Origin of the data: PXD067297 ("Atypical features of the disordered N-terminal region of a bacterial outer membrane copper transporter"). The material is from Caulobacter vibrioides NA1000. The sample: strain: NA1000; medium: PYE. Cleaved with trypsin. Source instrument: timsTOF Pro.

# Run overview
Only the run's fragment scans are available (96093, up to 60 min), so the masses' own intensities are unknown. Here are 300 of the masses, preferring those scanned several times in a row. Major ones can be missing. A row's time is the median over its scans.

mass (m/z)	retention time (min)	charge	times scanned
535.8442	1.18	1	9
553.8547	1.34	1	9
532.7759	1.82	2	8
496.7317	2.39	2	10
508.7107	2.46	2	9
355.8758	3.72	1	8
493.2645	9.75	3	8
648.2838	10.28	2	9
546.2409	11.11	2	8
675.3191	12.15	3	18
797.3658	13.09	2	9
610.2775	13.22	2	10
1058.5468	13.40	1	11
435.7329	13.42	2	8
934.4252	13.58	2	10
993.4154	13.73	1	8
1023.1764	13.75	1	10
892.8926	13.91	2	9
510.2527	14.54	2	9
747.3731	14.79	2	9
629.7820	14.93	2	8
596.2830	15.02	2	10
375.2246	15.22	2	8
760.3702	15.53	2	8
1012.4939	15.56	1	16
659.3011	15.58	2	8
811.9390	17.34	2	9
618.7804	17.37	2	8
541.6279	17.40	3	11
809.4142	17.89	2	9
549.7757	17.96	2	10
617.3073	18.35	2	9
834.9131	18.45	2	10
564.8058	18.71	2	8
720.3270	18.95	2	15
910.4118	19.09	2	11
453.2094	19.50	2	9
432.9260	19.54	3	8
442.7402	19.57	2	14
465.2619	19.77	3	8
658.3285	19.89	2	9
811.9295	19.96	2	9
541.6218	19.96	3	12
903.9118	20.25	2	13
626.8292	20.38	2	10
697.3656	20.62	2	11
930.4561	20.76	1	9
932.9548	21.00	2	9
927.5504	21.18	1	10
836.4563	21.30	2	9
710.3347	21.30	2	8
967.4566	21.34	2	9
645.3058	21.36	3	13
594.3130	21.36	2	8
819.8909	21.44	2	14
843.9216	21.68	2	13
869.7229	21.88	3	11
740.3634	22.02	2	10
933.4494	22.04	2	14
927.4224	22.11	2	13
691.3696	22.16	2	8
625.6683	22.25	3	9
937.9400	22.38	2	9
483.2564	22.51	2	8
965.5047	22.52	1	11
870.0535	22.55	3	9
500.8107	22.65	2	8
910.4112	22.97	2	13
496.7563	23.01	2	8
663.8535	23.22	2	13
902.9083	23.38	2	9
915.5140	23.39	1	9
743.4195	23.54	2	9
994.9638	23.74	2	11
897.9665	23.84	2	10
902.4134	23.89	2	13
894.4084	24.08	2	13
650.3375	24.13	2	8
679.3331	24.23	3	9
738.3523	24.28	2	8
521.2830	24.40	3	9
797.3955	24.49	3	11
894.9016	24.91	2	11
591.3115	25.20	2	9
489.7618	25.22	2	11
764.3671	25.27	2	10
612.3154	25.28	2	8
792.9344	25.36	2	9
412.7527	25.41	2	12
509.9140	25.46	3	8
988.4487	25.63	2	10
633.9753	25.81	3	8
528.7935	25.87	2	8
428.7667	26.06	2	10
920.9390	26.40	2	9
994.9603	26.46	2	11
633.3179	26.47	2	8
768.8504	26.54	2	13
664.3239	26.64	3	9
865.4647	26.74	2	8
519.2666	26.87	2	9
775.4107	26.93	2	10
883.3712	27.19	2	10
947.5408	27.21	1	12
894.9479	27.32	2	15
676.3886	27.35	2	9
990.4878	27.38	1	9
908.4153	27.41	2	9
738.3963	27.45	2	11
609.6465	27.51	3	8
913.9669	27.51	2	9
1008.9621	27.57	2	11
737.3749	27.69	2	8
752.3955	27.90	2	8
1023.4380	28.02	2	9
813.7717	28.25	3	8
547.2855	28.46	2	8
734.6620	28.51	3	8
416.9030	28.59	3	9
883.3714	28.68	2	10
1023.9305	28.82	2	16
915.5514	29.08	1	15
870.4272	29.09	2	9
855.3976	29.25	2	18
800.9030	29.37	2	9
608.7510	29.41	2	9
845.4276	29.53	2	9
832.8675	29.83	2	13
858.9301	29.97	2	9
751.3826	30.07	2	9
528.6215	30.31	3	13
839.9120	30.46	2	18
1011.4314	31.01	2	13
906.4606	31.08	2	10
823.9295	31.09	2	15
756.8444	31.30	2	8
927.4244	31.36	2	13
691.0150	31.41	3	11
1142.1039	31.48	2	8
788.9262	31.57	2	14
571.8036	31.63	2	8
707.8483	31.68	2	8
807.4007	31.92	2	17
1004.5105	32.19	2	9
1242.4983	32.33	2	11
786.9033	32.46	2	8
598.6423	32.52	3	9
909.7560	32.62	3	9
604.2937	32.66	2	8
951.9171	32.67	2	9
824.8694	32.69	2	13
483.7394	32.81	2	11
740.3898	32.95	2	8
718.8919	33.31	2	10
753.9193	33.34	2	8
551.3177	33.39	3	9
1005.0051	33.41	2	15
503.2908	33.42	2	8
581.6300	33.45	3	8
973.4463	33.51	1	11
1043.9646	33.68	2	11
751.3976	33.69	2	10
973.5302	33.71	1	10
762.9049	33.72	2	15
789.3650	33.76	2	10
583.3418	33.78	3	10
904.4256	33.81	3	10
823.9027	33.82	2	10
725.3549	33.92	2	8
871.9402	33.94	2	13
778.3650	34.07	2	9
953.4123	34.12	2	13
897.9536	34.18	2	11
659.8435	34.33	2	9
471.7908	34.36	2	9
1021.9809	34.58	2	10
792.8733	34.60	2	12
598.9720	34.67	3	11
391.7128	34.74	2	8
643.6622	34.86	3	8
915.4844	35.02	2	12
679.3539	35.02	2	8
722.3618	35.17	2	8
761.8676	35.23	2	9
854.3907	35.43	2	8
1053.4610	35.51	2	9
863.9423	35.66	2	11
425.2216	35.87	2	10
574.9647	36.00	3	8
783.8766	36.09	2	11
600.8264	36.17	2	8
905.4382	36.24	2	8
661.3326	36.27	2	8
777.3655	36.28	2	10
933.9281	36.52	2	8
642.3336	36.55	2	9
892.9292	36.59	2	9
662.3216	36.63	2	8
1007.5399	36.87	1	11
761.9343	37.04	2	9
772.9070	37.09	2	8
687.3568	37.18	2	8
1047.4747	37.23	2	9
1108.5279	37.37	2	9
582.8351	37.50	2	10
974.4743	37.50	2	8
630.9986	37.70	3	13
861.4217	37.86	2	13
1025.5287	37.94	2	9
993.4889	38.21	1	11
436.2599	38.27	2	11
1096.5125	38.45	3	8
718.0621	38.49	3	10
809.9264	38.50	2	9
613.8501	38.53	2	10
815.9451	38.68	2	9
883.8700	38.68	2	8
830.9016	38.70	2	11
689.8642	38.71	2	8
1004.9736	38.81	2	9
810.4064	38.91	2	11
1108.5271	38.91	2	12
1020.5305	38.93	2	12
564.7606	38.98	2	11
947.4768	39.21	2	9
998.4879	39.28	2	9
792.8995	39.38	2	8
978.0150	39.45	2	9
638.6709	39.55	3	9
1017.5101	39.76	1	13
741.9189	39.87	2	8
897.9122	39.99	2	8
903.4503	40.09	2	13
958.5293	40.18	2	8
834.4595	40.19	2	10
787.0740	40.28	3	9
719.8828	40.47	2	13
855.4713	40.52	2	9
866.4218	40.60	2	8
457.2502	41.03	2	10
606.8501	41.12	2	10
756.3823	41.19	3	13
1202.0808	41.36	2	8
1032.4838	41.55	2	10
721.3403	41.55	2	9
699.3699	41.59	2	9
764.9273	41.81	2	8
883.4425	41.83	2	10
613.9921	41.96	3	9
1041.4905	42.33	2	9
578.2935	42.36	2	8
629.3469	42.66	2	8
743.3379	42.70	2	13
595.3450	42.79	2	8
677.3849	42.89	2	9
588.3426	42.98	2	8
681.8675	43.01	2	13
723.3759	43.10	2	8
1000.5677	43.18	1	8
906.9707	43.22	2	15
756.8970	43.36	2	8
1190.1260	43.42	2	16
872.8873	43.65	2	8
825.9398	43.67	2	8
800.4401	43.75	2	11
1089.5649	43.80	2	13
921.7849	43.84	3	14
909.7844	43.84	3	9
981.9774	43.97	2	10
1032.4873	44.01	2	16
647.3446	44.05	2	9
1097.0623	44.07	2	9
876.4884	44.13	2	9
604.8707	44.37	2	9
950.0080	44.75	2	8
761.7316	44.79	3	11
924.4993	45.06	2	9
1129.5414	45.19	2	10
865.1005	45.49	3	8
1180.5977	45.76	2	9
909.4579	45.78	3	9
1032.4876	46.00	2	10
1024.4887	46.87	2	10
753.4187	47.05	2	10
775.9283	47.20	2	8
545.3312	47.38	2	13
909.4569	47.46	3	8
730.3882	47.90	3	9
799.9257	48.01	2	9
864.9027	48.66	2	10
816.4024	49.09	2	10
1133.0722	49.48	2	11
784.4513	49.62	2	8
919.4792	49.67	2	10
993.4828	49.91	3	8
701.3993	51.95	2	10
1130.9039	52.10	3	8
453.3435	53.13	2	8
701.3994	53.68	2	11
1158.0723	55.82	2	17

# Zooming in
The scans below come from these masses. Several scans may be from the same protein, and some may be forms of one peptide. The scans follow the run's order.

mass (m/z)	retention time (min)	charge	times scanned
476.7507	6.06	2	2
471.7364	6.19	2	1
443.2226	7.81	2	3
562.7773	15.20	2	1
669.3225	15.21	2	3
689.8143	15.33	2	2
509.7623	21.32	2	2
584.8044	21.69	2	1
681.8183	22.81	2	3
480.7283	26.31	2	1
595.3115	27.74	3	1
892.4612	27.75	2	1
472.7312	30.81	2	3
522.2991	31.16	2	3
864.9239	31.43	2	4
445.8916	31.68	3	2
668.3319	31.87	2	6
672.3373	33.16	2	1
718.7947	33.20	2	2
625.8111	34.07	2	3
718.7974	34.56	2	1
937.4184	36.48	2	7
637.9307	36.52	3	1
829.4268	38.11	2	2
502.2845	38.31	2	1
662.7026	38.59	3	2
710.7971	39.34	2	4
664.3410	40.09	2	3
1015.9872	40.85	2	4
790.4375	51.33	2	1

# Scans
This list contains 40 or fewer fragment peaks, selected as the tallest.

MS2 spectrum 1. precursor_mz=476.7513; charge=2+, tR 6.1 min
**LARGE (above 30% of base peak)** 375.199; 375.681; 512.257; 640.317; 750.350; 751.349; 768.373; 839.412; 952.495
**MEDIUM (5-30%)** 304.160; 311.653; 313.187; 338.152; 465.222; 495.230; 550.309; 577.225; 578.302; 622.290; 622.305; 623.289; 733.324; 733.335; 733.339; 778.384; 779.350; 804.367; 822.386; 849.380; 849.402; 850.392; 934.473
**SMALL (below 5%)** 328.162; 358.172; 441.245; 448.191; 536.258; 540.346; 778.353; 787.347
Fragment matches:
m/z 304.16: y2 +ER
m/z 375.20: y3 +A
m/z 512.26: y4 +H
m/z 640.32: y5 +Q
m/z 768.37: y6 +Q
m/z 839.41: y7 +A
m/z 313.19: b3 +LAQ
m/z 441.25: b4 +Q
m/z 578.30: b5 +H
m/z 778.38: b7 +AE
m/z 358.17: y3-NH3
m/z 495.23: y4-NH3
m/z 622.31: y5-H2O
m/z 623.29: y5-NH3
m/z 311.65: y5-H2O²⁺
m/z 751.35: y6-NH3
m/z 375.68: y6-H2O²⁺
m/z 822.39: y7-NH3
m/z 550.31: a5
m/z 952.50: precursor
m/z 328.16: internal AQQ
m/z 465.22: internal AQQH
Proposed peptides:
1. LAQQHAER	very strong

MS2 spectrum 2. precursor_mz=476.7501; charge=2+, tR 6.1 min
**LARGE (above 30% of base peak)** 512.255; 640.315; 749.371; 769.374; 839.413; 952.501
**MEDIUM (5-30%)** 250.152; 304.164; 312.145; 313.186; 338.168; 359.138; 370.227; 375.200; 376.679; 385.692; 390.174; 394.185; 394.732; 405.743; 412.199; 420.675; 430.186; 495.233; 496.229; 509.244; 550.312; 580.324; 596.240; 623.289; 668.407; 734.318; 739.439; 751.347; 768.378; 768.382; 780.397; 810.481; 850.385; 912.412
The same precursor as scan 1 and at about the same time. The peaks in common include that scan's b3, y2, y3, y4, y5, y6 and y7.
Fragment matches:
m/z 304.16: y2 +ER
m/z 375.20: y3 +A
m/z 512.26: y4 +H
m/z 640.32: y5 +Q
m/z 768.38: y6 +Q
m/z 839.41: y7 +A
m/z 313.19: b3 +LAQ
m/z 495.23: y4-NH3
m/z 623.29: y5-NH3
m/z 312.15: y5-NH3²⁺
m/z 751.35: y6-NH3
m/z 952.50: precursor
m/z 394.19: internal QQH
Proposed peptides:
1. LAQQHAER	very strong

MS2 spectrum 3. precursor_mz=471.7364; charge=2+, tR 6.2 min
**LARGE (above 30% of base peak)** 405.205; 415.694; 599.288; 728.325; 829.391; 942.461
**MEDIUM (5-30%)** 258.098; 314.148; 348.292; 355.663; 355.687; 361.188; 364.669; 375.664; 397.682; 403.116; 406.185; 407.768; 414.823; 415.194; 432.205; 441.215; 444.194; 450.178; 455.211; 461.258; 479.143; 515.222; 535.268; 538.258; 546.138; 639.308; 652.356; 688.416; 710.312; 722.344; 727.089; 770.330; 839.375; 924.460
Fragment matches:
m/z 405.21: y3 +TER
m/z 599.29: y4 +H(cam)
m/z 728.33: y5 +E
m/z 364.67: y5²⁺
m/z 829.39: y6 +T
m/z 415.19: y6²⁺
m/z 538.26: b4
m/z 639.31: b5 +T
m/z 710.31: y5-H2O
m/z 355.66: y5-H2O²⁺
m/z 406.19: y6-H2O²⁺
m/z 942.46: precursor
Proposed peptides:
1. LTEH(cam)TER	moderate

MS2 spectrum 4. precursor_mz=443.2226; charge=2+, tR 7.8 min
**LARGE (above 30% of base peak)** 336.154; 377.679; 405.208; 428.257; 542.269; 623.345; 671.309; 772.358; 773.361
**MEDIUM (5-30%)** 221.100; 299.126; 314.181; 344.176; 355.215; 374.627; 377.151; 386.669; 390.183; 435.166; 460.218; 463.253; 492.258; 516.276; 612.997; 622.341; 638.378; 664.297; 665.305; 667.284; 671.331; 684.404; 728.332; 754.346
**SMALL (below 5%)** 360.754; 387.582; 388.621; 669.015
Fragment matches:
m/z 405.21: y3 +TER
m/z 542.27: y4 +H
m/z 671.31: y5 +E
m/z 336.15: y5²⁺
m/z 772.36: y6 +T
m/z 344.18: b3 +LTE
m/z 754.35: y6-H2O
m/z 377.68: y6-H2O²⁺
Proposed peptides:
1. LTEHTER	very strong

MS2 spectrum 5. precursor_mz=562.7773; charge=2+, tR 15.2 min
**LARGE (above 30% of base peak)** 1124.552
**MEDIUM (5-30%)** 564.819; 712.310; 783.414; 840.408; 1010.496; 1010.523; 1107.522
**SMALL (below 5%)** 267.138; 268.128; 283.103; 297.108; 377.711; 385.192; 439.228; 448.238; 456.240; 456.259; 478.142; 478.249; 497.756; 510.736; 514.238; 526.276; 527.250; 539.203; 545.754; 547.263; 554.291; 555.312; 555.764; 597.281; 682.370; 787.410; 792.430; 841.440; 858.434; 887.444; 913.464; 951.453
Fragment matches:
m/z 597.28: y4
m/z 712.31: y5 +D
m/z 840.41: y6 +K
m/z 1010.50: y8 +GL
m/z 268.13: b3-NH3
m/z 1124.55: precursor
Proposed peptides:
1. NGLKDC(cam)YVR	very strong

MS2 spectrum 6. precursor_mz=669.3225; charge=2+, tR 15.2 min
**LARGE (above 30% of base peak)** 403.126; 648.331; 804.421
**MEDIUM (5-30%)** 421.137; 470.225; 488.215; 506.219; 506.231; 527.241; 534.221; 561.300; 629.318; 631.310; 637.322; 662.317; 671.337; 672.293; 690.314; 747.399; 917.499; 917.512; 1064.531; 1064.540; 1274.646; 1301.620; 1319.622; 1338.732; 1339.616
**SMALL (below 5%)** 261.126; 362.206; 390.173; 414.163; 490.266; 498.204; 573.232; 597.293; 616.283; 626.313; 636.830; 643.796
Fragment matches:
m/z 362.21: y3 +QSK
m/z 490.27: y4 +Q
m/z 561.30: y5 +A
m/z 648.33: y6 +S
m/z 747.40: y7 +V
m/z 804.42: y8 +G
m/z 917.50: y9 +I
m/z 1064.54: y10 +M(ox)
m/z 597.29: y11²⁺ +E
m/z 421.14: b4
m/z 534.22: b5 +I
m/z 690.31: b7 +GV
m/z 631.31: y6-NH3
m/z 403.13: b4-H2O
m/z 470.23: b5-CH4SO
m/z 573.23: b6-H2O
m/z 626.31: b7-CH4SO
m/z 672.29: b7-H2O
m/z 506.23: a5
m/z 662.32: a7
m/z 637.32: precursor-CH4SO²⁺
m/z 261.13: internal M(ox)I
Proposed peptides:
1. GSEM(ox)IGVSAQQSK	very strong

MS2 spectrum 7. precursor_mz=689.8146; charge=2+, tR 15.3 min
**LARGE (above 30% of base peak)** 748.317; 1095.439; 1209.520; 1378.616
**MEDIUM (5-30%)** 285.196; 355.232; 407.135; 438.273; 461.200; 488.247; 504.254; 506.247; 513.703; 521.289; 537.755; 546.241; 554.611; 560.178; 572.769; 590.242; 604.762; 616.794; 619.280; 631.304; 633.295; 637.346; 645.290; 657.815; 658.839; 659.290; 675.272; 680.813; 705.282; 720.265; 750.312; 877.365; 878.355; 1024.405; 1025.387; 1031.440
Fragment matches:
m/z 504.25: y5
m/z 619.28: y6 +D
m/z 748.32: y7 +E
m/z 877.37: y8 +E
m/z 1024.41: y9 +M(ox)
m/z 1095.44: y10 +A
m/z 604.76: y11²⁺ +L
m/z 355.23: b4
m/z 631.30: b6 +M(ox)E
m/z 1031.44: y10-CH4SO
m/z 572.77: y11-CH4SO²⁺
m/z 645.29: y12-H2O²⁺
m/z 438.27: b5-CH4SO
m/z 657.82: precursor-CH4SO²⁺
m/z 680.81: precursor-H2O²⁺
Proposed peptides:
1. AVLAM(ox)EEDGQSGR	very strong

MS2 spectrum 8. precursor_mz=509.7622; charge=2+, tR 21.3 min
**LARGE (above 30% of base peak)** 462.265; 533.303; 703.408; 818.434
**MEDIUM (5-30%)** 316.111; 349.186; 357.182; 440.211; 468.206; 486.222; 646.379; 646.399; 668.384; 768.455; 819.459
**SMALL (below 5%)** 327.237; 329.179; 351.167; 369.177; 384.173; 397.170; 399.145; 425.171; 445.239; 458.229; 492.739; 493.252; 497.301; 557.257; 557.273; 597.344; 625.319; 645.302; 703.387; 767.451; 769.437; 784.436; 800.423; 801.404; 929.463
Fragment matches:
m/z 349.19: y3 +SSR
m/z 462.27: y4 +L
m/z 533.30: y5 +A
m/z 646.38: y6 +L
m/z 703.41: y7 +G
m/z 818.43: y8 +D
m/z 316.11: b3 +AED
m/z 486.22: b5 +GL
m/z 557.26: b6 +A
m/z 445.24: y4-NH3
m/z 800.42: y8-H2O
m/z 801.40: y8-NH3
m/z 929.46: y9-H2O
m/z 468.21: b5-H2O
Proposed peptides:
1. AEDGLALSSR	very strong

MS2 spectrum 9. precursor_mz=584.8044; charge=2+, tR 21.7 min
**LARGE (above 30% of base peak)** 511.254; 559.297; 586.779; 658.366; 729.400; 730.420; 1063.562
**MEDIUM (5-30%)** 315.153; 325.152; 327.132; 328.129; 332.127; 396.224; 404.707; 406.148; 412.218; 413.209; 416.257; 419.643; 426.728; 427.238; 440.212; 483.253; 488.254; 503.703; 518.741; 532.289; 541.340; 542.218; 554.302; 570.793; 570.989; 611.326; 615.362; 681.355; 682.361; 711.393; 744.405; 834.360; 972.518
Fragment matches:
m/z 488.25: y6
m/z 559.30: y7 +A
m/z 658.37: y8 +V
m/z 729.40: y9 +A
m/z 327.13: b3 +DPN
m/z 440.21: b4 +L
m/z 511.25: b5 +A
m/z 681.36: b7 +VA
m/z 412.22: a4
m/z 396.22: internal PNLA
Proposed peptides:
1. DPNLAVAGGGAAR	strong

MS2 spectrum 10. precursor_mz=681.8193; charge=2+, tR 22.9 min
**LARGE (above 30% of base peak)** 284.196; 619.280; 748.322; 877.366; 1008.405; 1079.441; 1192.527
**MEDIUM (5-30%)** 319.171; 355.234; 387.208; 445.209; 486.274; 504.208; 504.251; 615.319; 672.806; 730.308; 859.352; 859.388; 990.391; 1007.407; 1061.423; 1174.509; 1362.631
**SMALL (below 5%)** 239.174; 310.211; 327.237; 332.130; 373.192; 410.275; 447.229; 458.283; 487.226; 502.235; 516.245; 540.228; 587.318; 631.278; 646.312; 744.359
Relative to scan 7, this peptide measures about 15.99 Da lighter. Shared peaks include scan 7's b4, y5, y6, y7 and y8. Moved by the same mass: that scan's b6 to 615.32, y9 to 1008.41, y10 to 1079.44.
Fragment matches:
m/z 319.17: y3 +SGR
m/z 447.23: y4 +Q
m/z 504.25: y5 +G
m/z 619.28: y6 +D
m/z 748.32: y7 +E
m/z 877.37: y8 +E
m/z 1008.41: y9 +M
m/z 1079.44: y10 +A
m/z 540.23: y10²⁺
m/z 1192.53: y11 +L
m/z 284.20: b3 +AVL
m/z 355.23: b4 +A
m/z 486.27: b5 +M
m/z 615.32: b6 +E
m/z 744.36: b7 +E
m/z 859.39: b8 +D
m/z 487.23: y5-NH3
m/z 730.31: y7-H2O
m/z 859.35: y8-H2O
m/z 990.39: y9-H2O
m/z 1061.42: y10-H2O
m/z 1174.51: y11-H2O
m/z 327.24: a4
m/z 458.28: a5
m/z 587.32: a6
m/z 1362.63: precursor
m/z 332.13: internal AME
m/z 445.21: internal LAME
Proposed peptides:
1. AVLAMEEDGQSGR	very strong

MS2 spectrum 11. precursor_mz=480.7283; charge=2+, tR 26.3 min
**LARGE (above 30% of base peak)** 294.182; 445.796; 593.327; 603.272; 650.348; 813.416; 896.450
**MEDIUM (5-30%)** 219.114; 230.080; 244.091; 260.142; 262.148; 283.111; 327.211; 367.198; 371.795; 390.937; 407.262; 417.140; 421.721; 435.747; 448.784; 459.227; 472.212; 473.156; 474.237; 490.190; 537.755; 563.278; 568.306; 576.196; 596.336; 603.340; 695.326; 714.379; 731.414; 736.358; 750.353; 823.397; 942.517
Fragment matches:
m/z 294.18: y2 +FK
m/z 407.26: y3 +I
m/z 593.33: y5 +GE
m/z 650.35: y6 +G
m/z 813.42: y7 +Y
m/z 260.14: y4-NH3²⁺
m/z 490.19: b5-CH4SO
m/z 603.27: b6-CH4SO
m/z 283.11: a2
m/z 472.21: precursor-NH3²⁺
m/z 244.09: internal GGE
Proposed peptides:
1. M(ox)YGGEIFK	very strong

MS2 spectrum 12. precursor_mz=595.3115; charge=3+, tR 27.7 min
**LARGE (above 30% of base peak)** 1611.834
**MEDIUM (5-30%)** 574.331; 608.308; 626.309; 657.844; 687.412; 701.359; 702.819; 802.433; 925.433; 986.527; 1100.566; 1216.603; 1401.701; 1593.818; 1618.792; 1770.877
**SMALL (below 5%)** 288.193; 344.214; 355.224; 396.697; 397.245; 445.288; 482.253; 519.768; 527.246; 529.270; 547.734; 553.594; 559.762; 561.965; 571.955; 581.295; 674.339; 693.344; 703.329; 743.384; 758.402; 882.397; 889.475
Fragment matches:
m/z 445.29: y4
m/z 574.33: y5 +E
m/z 687.41: y6 +L
m/z 344.21: y6²⁺
m/z 802.43: y7 +D
m/z 889.48: y8 +S
m/z 986.53: y9 +P
m/z 1100.57: y10 +N
m/z 608.31: y11²⁺ +D
m/z 657.84: y12²⁺ +V
m/z 1401.70: y13 +S
m/z 701.36: y13²⁺
m/z 1611.83: y15 +PI
m/z 1593.82: y15-H2O
m/z 397.25: internal PISV
Proposed peptides:
1. TAPISVDNPSDLEAARK	very strong

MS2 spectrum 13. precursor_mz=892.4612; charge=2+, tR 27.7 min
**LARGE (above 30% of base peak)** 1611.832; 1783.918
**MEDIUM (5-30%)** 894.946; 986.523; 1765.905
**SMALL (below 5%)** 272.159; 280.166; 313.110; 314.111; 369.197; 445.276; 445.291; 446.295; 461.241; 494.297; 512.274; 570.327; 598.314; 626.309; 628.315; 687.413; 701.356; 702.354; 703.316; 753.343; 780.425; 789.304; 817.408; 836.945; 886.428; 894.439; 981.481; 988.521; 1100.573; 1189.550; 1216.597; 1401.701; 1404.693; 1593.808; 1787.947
The same neutral mass as scan 12, at another charge and at about the same time. The peaks in common include that scan's y4, y6, y9, y10, y13, y13²⁺ and y15.
Fragment matches:
m/z 445.29: y4
m/z 687.41: y6 +LE
m/z 986.52: y9 +PSD
m/z 1100.57: y10 +N
m/z 1401.70: y13 +SVD
m/z 701.36: y13²⁺
m/z 1611.83: y15 +PI
m/z 1593.81: y15-H2O
m/z 1783.92: precursor
m/z 512.27: internal PISVD
Proposed peptides:
1. TAPISVDNPSDLEAARK	strong

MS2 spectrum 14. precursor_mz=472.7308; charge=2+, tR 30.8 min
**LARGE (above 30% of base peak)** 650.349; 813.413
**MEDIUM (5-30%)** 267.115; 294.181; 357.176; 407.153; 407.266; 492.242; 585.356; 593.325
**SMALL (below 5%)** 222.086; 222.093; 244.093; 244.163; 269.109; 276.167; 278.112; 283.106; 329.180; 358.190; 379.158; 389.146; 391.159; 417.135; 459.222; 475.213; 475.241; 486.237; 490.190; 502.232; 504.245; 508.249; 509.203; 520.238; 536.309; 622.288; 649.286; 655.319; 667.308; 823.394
Compared with scan 11, this peptide measures about 16.00 Da lighter. The peaks in common include scan 11's y2, y3, y5, y6 and y7.
Fragment matches:
m/z 294.18: y2 +FK
m/z 407.27: y3 +I
m/z 536.31: y4 +E
m/z 593.33: y5 +G
m/z 650.35: y6 +G
m/z 813.41: y7 +Y
m/z 267.12: a2
m/z 244.09: internal GGE
m/z 278.11: internal YGG
m/z 357.18: internal GGEI
m/z 407.15: internal YGGE
Proposed peptides:
1. MYGGEIFK	very strong

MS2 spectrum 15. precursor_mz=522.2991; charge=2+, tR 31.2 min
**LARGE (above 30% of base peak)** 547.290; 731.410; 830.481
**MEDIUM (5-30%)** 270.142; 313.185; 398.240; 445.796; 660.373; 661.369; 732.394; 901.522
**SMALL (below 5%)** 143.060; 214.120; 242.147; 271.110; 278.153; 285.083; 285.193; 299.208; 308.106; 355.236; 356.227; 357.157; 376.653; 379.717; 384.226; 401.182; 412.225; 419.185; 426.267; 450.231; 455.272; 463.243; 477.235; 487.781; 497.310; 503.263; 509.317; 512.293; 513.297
Fragment matches:
m/z 278.15: y2 +MK
m/z 450.23: y4 +TA
m/z 547.29: y5 +P
m/z 660.37: y6 +L
m/z 731.41: y7 +A
m/z 830.48: y8 +V
m/z 901.52: y9 +A
m/z 214.12: b3 +AAA
m/z 313.19: b4 +V
m/z 384.23: b5 +A
m/z 497.31: b6 +L
m/z 285.19: a4
m/z 356.23: a5
m/z 513.30: precursor-H2O²⁺
m/z 242.15: internal AAV
m/z 355.24: internal AVAL
m/z 401.18: internal PTAM
Proposed peptides:
1. AAAVALPTAMK	very strong

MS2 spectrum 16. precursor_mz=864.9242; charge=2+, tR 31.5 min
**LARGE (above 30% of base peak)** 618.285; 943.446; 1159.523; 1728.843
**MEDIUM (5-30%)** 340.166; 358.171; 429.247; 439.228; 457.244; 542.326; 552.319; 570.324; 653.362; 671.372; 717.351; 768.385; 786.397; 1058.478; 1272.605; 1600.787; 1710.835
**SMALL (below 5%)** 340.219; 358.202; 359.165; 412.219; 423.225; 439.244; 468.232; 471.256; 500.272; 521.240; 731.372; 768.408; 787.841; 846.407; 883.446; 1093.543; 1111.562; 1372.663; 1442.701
Fragment matches:
m/z 618.29: y6
m/z 731.37: y7 +L
m/z 943.45: y9 +PD
m/z 1058.48: y10 +D
m/z 1159.52: y11 +T
m/z 1272.61: y12 +L
m/z 1442.70: y14 +AV
m/z 1600.79: y16 +GT
m/z 358.17: b5
m/z 457.24: b6 +V
m/z 570.32: b7 +L
m/z 671.37: b8 +T
m/z 786.40: b9 +D
m/z 883.45: b10 +P
m/z 1111.56: b12 +DL
m/z 359.17: y3-H2O
m/z 340.17: b5-H2O
m/z 439.23: b6-H2O
m/z 552.32: b7-H2O
m/z 653.36: b8-H2O
m/z 768.39: b9-H2O
m/z 1093.54: b12-H2O
m/z 429.25: a6
m/z 542.33: a7
m/z 1728.84: precursor
m/z 423.23: internal PDLP
Proposed peptides:
1. AGGTAVLTDPDLPSGSDR	very strong

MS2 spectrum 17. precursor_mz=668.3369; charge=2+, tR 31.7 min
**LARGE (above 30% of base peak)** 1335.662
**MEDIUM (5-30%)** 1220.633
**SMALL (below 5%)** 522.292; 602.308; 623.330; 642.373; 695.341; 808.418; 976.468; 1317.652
Fragment matches:
m/z 642.37: y5
m/z 1220.63: y9
m/z 522.29: y8-NH3²⁺
m/z 602.31: y9-NH3²⁺
m/z 1335.66: precursor
Proposed peptides:
1. DC(cam)YVRPIAWR	weak

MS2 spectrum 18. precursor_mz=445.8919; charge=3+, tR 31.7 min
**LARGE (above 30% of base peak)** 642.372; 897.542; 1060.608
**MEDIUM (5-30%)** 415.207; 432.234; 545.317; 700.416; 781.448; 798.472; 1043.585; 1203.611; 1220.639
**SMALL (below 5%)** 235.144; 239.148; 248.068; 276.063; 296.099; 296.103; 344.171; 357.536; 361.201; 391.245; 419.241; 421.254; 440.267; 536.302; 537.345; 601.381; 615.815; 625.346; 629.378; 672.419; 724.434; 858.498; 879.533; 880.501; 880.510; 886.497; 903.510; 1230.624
Fragment matches:
m/z 361.20: y2 +WR
m/z 432.23: y3 +A
m/z 545.32: y4 +I
m/z 642.37: y5 +P
m/z 798.47: y6 +R
m/z 897.54: y7 +V
m/z 1060.61: y8 +Y
m/z 1220.64: y9 +C(cam)
m/z 276.06: b2 +DC(cam)
m/z 344.17: y2-NH3
m/z 415.21: y3-NH3
m/z 625.35: y5-NH3
m/z 781.45: y6-NH3
m/z 880.51: y7-NH3
m/z 1043.59: y8-NH3
m/z 1203.61: y9-NH3
m/z 248.07: a2
m/z 419.24: internal YVR
Proposed peptides:
1. DC(cam)YVRPIAWR	very strong

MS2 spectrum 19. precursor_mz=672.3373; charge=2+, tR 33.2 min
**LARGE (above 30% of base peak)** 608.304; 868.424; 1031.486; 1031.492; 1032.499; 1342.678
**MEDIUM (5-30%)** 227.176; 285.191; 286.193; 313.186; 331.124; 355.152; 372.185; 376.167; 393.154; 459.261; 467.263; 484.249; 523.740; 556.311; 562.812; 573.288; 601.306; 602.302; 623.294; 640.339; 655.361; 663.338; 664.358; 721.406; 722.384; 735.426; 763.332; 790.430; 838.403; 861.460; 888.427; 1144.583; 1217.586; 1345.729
Fragment matches:
m/z 608.30: y5
m/z 868.42: y7 +M(ox)I
m/z 1031.49: y8 +Y
m/z 1144.58: y9 +L
m/z 601.31: y10²⁺ +G
m/z 313.19: b4
m/z 623.29: b6 +YM(ox)
m/z 285.19: a4
m/z 640.34: precursor-CH4SO²⁺
m/z 663.34: precursor-H2O²⁺
m/z 1032.50: y8 13C
Proposed peptides:
1. AAGLYM(ox)IC(cam)TISK	very strong

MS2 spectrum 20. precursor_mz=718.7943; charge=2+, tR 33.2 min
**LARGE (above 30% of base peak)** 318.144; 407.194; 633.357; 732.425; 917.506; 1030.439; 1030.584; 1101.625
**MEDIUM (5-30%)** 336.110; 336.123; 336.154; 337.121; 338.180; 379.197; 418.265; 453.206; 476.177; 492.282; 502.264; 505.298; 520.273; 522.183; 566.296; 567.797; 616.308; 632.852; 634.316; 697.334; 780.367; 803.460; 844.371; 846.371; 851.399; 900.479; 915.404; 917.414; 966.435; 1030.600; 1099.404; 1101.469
Fragment matches:
m/z 338.18: y2 +YR
m/z 453.21: y3 +D
m/z 566.30: y4 +L
m/z 697.33: y5 +M
m/z 844.37: y6 +M(ox)
m/z 915.40: y7 +A
m/z 1030.44: y8 +D
m/z 1101.47: y9 +A
m/z 336.12: b3 +DGY
m/z 522.18: b5 +AD
m/z 1099.40: b10
m/z 780.37: y6-CH4SO
m/z 966.44: y8-CH4SO
Proposed peptides:
1. DGYADAM(ox)MLDYR	very strong
Likely co-fragmented peptide: ATYAINAVQSSLAK (2+, m/z 718.89): b3 336.15, b4 407.19, y4 418.27, y5 505.30, b5 520.27, y6 633.36, b6 634.32, y7 732.43, y8 803.46, y9 917.51, y10 1030.58, y11 1101.63

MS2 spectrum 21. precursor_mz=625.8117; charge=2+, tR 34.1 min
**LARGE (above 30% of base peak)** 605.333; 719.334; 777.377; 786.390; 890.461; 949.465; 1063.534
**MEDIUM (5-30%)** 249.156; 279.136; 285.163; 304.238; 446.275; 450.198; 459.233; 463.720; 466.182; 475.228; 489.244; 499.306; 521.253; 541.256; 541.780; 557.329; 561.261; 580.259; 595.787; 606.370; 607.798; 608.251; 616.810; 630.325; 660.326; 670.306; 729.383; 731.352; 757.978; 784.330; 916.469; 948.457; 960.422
Fragment matches:
m/z 557.33: y4
m/z 786.39: y7 +GDG
m/z 949.47: y8 +Y
m/z 475.23: y8²⁺
m/z 616.81: precursor-H2O²⁺
Proposed peptides:
1. STLYGDGPVWR	strong

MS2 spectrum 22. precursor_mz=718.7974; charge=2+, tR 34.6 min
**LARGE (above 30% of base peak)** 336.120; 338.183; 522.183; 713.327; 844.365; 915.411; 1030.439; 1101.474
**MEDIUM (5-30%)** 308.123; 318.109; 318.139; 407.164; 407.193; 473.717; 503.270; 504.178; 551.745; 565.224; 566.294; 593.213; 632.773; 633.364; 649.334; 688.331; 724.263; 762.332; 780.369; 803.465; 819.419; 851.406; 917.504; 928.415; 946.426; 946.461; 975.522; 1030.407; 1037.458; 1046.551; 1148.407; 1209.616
The same precursor as scan 20. A modification may sit on another residue here, which would move the fragments between the two sites. Shared peaks include scan 20's b3, b5, y2, y4, y6, y7, y8 and y9.
Fragment matches:
m/z 338.18: y2 +YR
m/z 566.29: y4 +LD
m/z 713.33: y5 +M(ox)
m/z 844.37: y6 +M
m/z 915.41: y7 +A
m/z 1030.44: y8 +D
m/z 1101.47: y9 +A
m/z 632.77: y10²⁺ +Y
m/z 336.12: b3 +DGY
m/z 522.18: b5 +AD
m/z 724.26: b7 +AM
m/z 649.33: y5-CH4SO
m/z 780.37: y6-CH4SO
m/z 851.41: y7-CH4SO
m/z 318.11: b3-H2O
m/z 504.18: b5-H2O
m/z 308.12: a3
Proposed peptides:
1. DGYADAMM(ox)LDYR	very strong
Likely co-fragmented peptide: DLSKVEFVGAYPSYDEAHK (3+, m/z 719.01): y8 946.43, b9 975.52, b10 1046.55, b11 1209.62

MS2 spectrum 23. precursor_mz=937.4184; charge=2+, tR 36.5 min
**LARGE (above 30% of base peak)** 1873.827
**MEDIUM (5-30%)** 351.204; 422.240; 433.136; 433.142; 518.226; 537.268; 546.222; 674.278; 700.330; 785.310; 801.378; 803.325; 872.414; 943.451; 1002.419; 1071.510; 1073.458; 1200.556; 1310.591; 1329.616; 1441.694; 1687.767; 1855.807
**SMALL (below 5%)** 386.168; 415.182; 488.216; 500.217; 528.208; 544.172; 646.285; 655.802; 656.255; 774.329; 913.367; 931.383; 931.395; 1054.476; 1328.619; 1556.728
Fragment matches:
m/z 351.20: y3 +FGK
m/z 422.24: y4 +A
m/z 537.27: y5 +D
m/z 700.33: y6 +Y
m/z 801.38: y7 +T
m/z 872.41: y8 +A
m/z 943.45: y9 +A
m/z 1071.51: y10 +Q
m/z 1200.56: y11 +E
m/z 1328.62: y12 +Q
m/z 1441.69: y13 +I
m/z 1556.73: y14 +D
m/z 1687.77: y15 +M
m/z 433.14: b4
m/z 546.22: b5 +I
m/z 674.28: b6 +Q
m/z 803.33: b7 +E
m/z 931.38: b8 +Q
m/z 1002.42: b9 +A
m/z 1073.46: b10 +A
m/z 1054.48: y10-NH3
m/z 1310.59: y12-H2O
m/z 655.80: y12-H2O²⁺
m/z 528.21: b5-H2O
m/z 785.31: b7-H2O
m/z 913.37: b8-H2O
m/z 518.23: a5
m/z 646.29: a6
m/z 1873.83: precursor
m/z 386.17: internal QEQ
m/z 488.22: internal MDIQ
Proposed peptides:
1. GEMDIQEQAATYDAFGK	very strong

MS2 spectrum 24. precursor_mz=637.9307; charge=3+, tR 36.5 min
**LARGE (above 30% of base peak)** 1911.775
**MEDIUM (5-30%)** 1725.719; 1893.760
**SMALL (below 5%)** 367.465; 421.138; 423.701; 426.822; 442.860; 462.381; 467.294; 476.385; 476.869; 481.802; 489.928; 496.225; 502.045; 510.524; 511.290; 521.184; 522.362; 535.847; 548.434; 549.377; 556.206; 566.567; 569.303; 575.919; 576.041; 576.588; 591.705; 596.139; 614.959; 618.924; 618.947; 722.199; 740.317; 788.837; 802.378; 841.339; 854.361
Fragment matches:
m/z 740.32: y13²⁺
m/z 1725.72: y15 +MD
m/z 618.92: y16³⁺ +E
m/z 788.84: y14-H2O²⁺
m/z 854.36: y15-H2O²⁺
m/z 1911.78: precursor
Proposed peptides:
1. GEMDIQEQAATYDAFGK, carrying a calcium ion in place of two protons (+37.947 Da) at an undetermined site	weak

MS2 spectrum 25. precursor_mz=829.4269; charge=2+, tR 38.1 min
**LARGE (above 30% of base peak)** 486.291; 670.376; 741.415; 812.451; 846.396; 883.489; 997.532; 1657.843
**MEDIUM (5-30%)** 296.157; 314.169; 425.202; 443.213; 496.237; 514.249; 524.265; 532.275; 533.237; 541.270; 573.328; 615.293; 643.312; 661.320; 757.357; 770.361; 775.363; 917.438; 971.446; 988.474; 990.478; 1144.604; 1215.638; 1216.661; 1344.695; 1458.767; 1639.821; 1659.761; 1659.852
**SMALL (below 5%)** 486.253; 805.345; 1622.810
Fragment matches:
m/z 486.29: y4
m/z 573.33: y5 +S
m/z 670.38: y6 +P
m/z 741.42: y7 +A
m/z 812.45: y8 +A
m/z 883.49: y9 +A
m/z 997.53: y10 +N
m/z 1144.60: y11 +F
m/z 1215.64: y12 +A
m/z 314.17: b3 +EAL
m/z 443.21: b4 +E
m/z 514.25: b5 +A
m/z 661.32: b6 +F
m/z 775.36: b7 +N
m/z 846.40: b8 +A
m/z 917.44: b9 +A
m/z 988.47: b10 +A
m/z 296.16: b3-H2O
m/z 425.20: b4-H2O
m/z 496.24: b5-H2O
m/z 643.31: b6-H2O
m/z 757.36: b7-H2O
m/z 971.45: b10-NH3
m/z 486.25: a5
m/z 1657.84: precursor
Proposed peptides:
1. EALEAFNAAAPSPLEK	very strong

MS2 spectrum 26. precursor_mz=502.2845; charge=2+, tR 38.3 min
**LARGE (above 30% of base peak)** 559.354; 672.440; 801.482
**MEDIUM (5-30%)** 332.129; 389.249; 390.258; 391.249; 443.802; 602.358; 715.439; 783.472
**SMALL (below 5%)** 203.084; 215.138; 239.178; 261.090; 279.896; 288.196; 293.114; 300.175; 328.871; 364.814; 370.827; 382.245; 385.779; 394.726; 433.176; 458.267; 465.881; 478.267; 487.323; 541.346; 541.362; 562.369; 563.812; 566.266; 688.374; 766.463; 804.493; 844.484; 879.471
Fragment matches:
m/z 389.25: y3 +TIR
m/z 559.35: y5 +GL
m/z 672.44: y6 +L
m/z 801.48: y7 +E
m/z 203.08: b2 +AM
m/z 332.13: b3 +E
m/z 541.35: y5-H2O
m/z 783.47: y7-H2O
m/z 215.14: internal LT
m/z 261.09: internal ME
Proposed peptides:
1. AMELGLTIR	very strong

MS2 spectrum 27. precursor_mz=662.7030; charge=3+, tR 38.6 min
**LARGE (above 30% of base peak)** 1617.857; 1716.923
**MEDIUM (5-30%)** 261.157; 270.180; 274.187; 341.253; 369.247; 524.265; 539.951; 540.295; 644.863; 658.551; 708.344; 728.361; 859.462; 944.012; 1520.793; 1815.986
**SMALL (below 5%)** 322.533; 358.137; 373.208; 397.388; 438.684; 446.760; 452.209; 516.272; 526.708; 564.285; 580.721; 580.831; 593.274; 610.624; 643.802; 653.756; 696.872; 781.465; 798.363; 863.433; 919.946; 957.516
Fragment matches:
m/z 274.19: y2 +VR
m/z 781.47: y7
m/z 580.83: y10²⁺ +LHE
m/z 644.86: y12²⁺ +GA
m/z 1520.79: y14 +TM
m/z 1617.86: y15 +P
m/z 1716.92: y16 +V
m/z 1815.99: y17 +V
m/z 944.01: y18²⁺ +A
m/z 270.18: b3 +VAV
m/z 369.25: b4 +V
m/z 446.76: y8-H2O²⁺
m/z 341.25: a4
Proposed peptides:
1. VAVVPTMGALHEGHLSLVR	very strong

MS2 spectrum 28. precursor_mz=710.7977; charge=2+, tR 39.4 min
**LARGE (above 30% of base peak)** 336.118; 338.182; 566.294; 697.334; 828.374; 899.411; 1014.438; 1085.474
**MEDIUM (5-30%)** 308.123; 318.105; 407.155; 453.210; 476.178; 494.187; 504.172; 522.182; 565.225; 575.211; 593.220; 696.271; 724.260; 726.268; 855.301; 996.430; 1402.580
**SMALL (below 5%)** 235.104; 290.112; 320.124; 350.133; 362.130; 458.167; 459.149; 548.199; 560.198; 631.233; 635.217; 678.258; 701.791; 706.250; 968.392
Against scan 20, this peptide measures about 15.99 Da lighter. Shared peaks include scan 20's b3, b5, y2, y3, y4 and y5. Moved by the same mass: scan 20's y6 to 828.37, y7 to 899.41, y8 to 1014.44, y9 to 1085.47.
Fragment matches:
m/z 338.18: y2 +YR
m/z 453.21: y3 +D
m/z 566.29: y4 +L
m/z 697.33: y5 +M
m/z 828.37: y6 +M
m/z 899.41: y7 +A
m/z 1014.44: y8 +D
m/z 1085.47: y9 +A
m/z 336.12: b3 +DGY
m/z 407.16: b4 +A
m/z 522.18: b5 +D
m/z 593.22: b6 +A
m/z 724.26: b7 +M
m/z 855.30: b8 +M
m/z 968.39: b9 +L
m/z 996.43: y8-H2O
m/z 318.11: b3-H2O
m/z 504.17: b5-H2O
m/z 575.21: b6-H2O
m/z 706.25: b7-H2O
m/z 308.12: a3
m/z 494.19: a5
m/z 565.23: a6
m/z 696.27: a7
m/z 701.79: precursor-H2O²⁺
m/z 350.13: internal YAD
Proposed peptides:
1. DGYADAMMLDYR	very strong

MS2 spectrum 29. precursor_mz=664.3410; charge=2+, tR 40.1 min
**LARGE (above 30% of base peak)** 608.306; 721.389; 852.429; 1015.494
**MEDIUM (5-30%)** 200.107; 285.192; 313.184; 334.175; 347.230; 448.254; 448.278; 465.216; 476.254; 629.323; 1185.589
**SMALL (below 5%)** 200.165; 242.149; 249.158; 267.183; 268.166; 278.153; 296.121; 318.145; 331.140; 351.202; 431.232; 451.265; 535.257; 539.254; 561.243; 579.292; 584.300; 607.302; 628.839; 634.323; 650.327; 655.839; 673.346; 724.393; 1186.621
Relative to scan 19, the neutral mass is about 15.99 Da lighter. Recurring here: scan 19's b4 and y5. Shifted by that mass: scan 19's b6 to 607.30, y7 to 852.43, y8 to 1015.49.
Fragment matches:
m/z 347.23: y3 +ISK
m/z 448.28: y4 +T
m/z 608.31: y5 +C(cam)
m/z 721.39: y6 +I
m/z 852.43: y7 +M
m/z 1015.49: y8 +Y
m/z 1185.59: y10 +GL
m/z 200.11: b3 +AAG
m/z 313.18: b4 +L
m/z 476.25: b5 +Y
m/z 607.30: b6 +M
m/z 584.30: y10-H2O²⁺
m/z 285.19: a4
m/z 448.25: a5
m/z 579.29: a6
m/z 655.84: precursor-NH3²⁺
m/z 242.15: internal AGL
m/z 334.18: internal GLY
m/z 465.22: internal GLYM
Proposed peptides:
1. AAGLYMIC(cam)TISK	very strong

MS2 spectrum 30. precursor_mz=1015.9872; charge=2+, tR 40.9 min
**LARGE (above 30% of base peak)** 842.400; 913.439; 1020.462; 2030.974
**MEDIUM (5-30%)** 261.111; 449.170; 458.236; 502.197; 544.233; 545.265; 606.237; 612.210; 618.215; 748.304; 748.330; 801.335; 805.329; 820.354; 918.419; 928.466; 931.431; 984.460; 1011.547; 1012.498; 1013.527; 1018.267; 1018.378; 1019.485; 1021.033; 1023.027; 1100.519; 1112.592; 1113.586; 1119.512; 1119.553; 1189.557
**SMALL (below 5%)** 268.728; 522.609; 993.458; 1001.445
Fragment matches:
m/z 458.24: y4
m/z 545.27: y5 +S
m/z 842.40: y8 +PEA
m/z 913.44: y9 +A
m/z 1012.50: y10 +V
m/z 449.17: b4
m/z 748.30: b7 +ADI
m/z 1019.49: b10 +ATV
m/z 1189.56: b12 +VA
m/z 502.20: b5-H2O
m/z 801.34: b8-H2O
m/z 1001.45: b10-H2O
m/z 1100.52: b11-H2O
m/z 2030.97: precursor
Proposed peptides:
1. EFGDADIATVVAPEASPADR	strong

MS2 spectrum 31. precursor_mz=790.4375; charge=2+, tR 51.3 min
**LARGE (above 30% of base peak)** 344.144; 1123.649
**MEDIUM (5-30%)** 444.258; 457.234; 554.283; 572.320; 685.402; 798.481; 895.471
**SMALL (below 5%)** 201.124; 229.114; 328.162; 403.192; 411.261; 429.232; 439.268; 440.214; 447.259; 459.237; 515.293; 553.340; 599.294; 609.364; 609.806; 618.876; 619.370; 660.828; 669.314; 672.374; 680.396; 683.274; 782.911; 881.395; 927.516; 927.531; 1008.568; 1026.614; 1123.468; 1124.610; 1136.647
Fragment matches:
m/z 444.26: y4
m/z 515.29: y5 +A
m/z 572.32: y6 +G
m/z 685.40: y7 +I
m/z 798.48: y8 +I
m/z 927.53: y9 +E
m/z 1026.61: y10 +V
m/z 1123.65: y11 +P
m/z 618.88: y12²⁺ +I
m/z 229.11: b2 +DL
m/z 344.14: b3 +D
m/z 457.23: b4 +I
m/z 554.28: b5 +P
m/z 895.47: b8 +VEI
m/z 1008.57: b9 +I
m/z 201.12: a2
m/z 429.23: a4
m/z 609.36: internal PVEIIG
Proposed peptides:
1. DLDIPVEIIGAPTAR	very strong

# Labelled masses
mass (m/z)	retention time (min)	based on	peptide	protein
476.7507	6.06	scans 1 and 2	LAQQHAER	panC
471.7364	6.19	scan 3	LTEH(cam)TER (uncertain)	ilvE, if the peptide is right
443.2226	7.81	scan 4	LTEHTER	ilvE
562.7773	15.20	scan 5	NGLKDC(cam)YVR	ilvE
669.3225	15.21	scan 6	GSEM(ox)IGVSAQQSK	ilvE
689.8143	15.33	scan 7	AVLAM(ox)EEDGQSGR	3-deoxy-manno-octulosonate cytidylyltransferase (A0A0H3CB80)
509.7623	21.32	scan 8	AEDGLALSSR	panC
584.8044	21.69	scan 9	DPNLAVAGGGAAR	Riboflavin biosynthesis protein RibD (A0A0H3C5Y7)
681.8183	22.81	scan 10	AVLAMEEDGQSGR	3-deoxy-manno-octulosonate cytidylyltransferase (A0A0H3CB80)
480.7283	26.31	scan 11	M(ox)YGGEIFK	ilvE
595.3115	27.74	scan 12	TAPISVDNPSDLEAARK	3-deoxy-manno-octulosonate cytidylyltransferase (A0A0H3CB80)
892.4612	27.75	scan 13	TAPISVDNPSDLEAARK	3-deoxy-manno-octulosonate cytidylyltransferase (A0A0H3CB80)
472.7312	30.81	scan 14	MYGGEIFK	ilvE
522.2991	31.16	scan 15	AAAVALPTAMK	panC
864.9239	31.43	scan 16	AGGTAVLTDPDLPSGSDR	3-deoxy-manno-octulosonate cytidylyltransferase (A0A0H3CB80)
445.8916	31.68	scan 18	DC(cam)YVRPIAWR	ilvE
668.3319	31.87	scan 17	DC(cam)YVRPIAWR (uncertain)	ilvE, if the peptide is right
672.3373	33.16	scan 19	AAGLYM(ox)IC(cam)TISK	ilvE
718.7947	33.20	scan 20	DGYADAM(ox)MLDYR	ilvE
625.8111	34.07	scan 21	STLYGDGPVWR	3-deoxy-manno-octulosonate cytidylyltransferase (A0A0H3CB80)
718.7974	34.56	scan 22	DGYADAMM(ox)LDYR	ilvE
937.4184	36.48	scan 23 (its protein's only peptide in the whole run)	GEMDIQEQAATYDAFGK	Aa3 type cytochrome c oxidase subunit IV-related protein (A0A0H3CD18) (rests on one peptide)
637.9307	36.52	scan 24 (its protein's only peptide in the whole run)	GEMDIQEQAATYDAFGK + a calcium ion in place of two protons (+37.947 Da) (site open) (only a guess)	Aa3 type cytochrome c oxidase subunit IV-related protein (A0A0H3CD18), if the peptide is right (rests on one peptide)
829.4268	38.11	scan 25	EALEAFNAAAPSPLEK	3-deoxy-manno-octulosonate cytidylyltransferase (A0A0H3CB80)
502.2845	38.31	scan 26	AMELGLTIR	3-deoxy-manno-octulosonate cytidylyltransferase (A0A0H3CB80)
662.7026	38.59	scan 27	VAVVPTMGALHEGHLSLVR	panC
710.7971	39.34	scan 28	DGYADAMMLDYR	ilvE
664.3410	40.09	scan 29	AAGLYMIC(cam)TISK	ilvE
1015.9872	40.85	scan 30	EFGDADIATVVAPEASPADR	3-deoxy-manno-octulosonate cytidylyltransferase (A0A0H3CB80)
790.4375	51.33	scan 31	DLDIPVEIIGAPTAR	panC

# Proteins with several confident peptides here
- Scans 1, 2, 8, 15, 27 and 31: 5 peptides of Pantothenate synthetase (panC, Q9A6C8). These scans cover residues 27-53, 166-190 and 200-210 of its 285 residues.
- Scans 4, 5, 6, 11, 14, 18, 19, 20, 22, 28 and 29: 7 peptides of Branched-chain-amino-acid aminotransferase (ilvE, A0A0H3CB77). These scans cover residues 46-60, 90-116, 160-171 and 177-188 of its 296 residues. Scans 3 and 17 may belong here too.
- Scans 7, 10, 12, 13, 16, 21, 25, 26 and 30: 7 peptides of 3-deoxy-manno-octulosonate cytidylyltransferase (CCNA_03029, A0A0H3CB80). These scans cover residues 61-78, 119-138, 146-158, 165-175, 185-200, 209-217 and 223-239 of its 245 residues.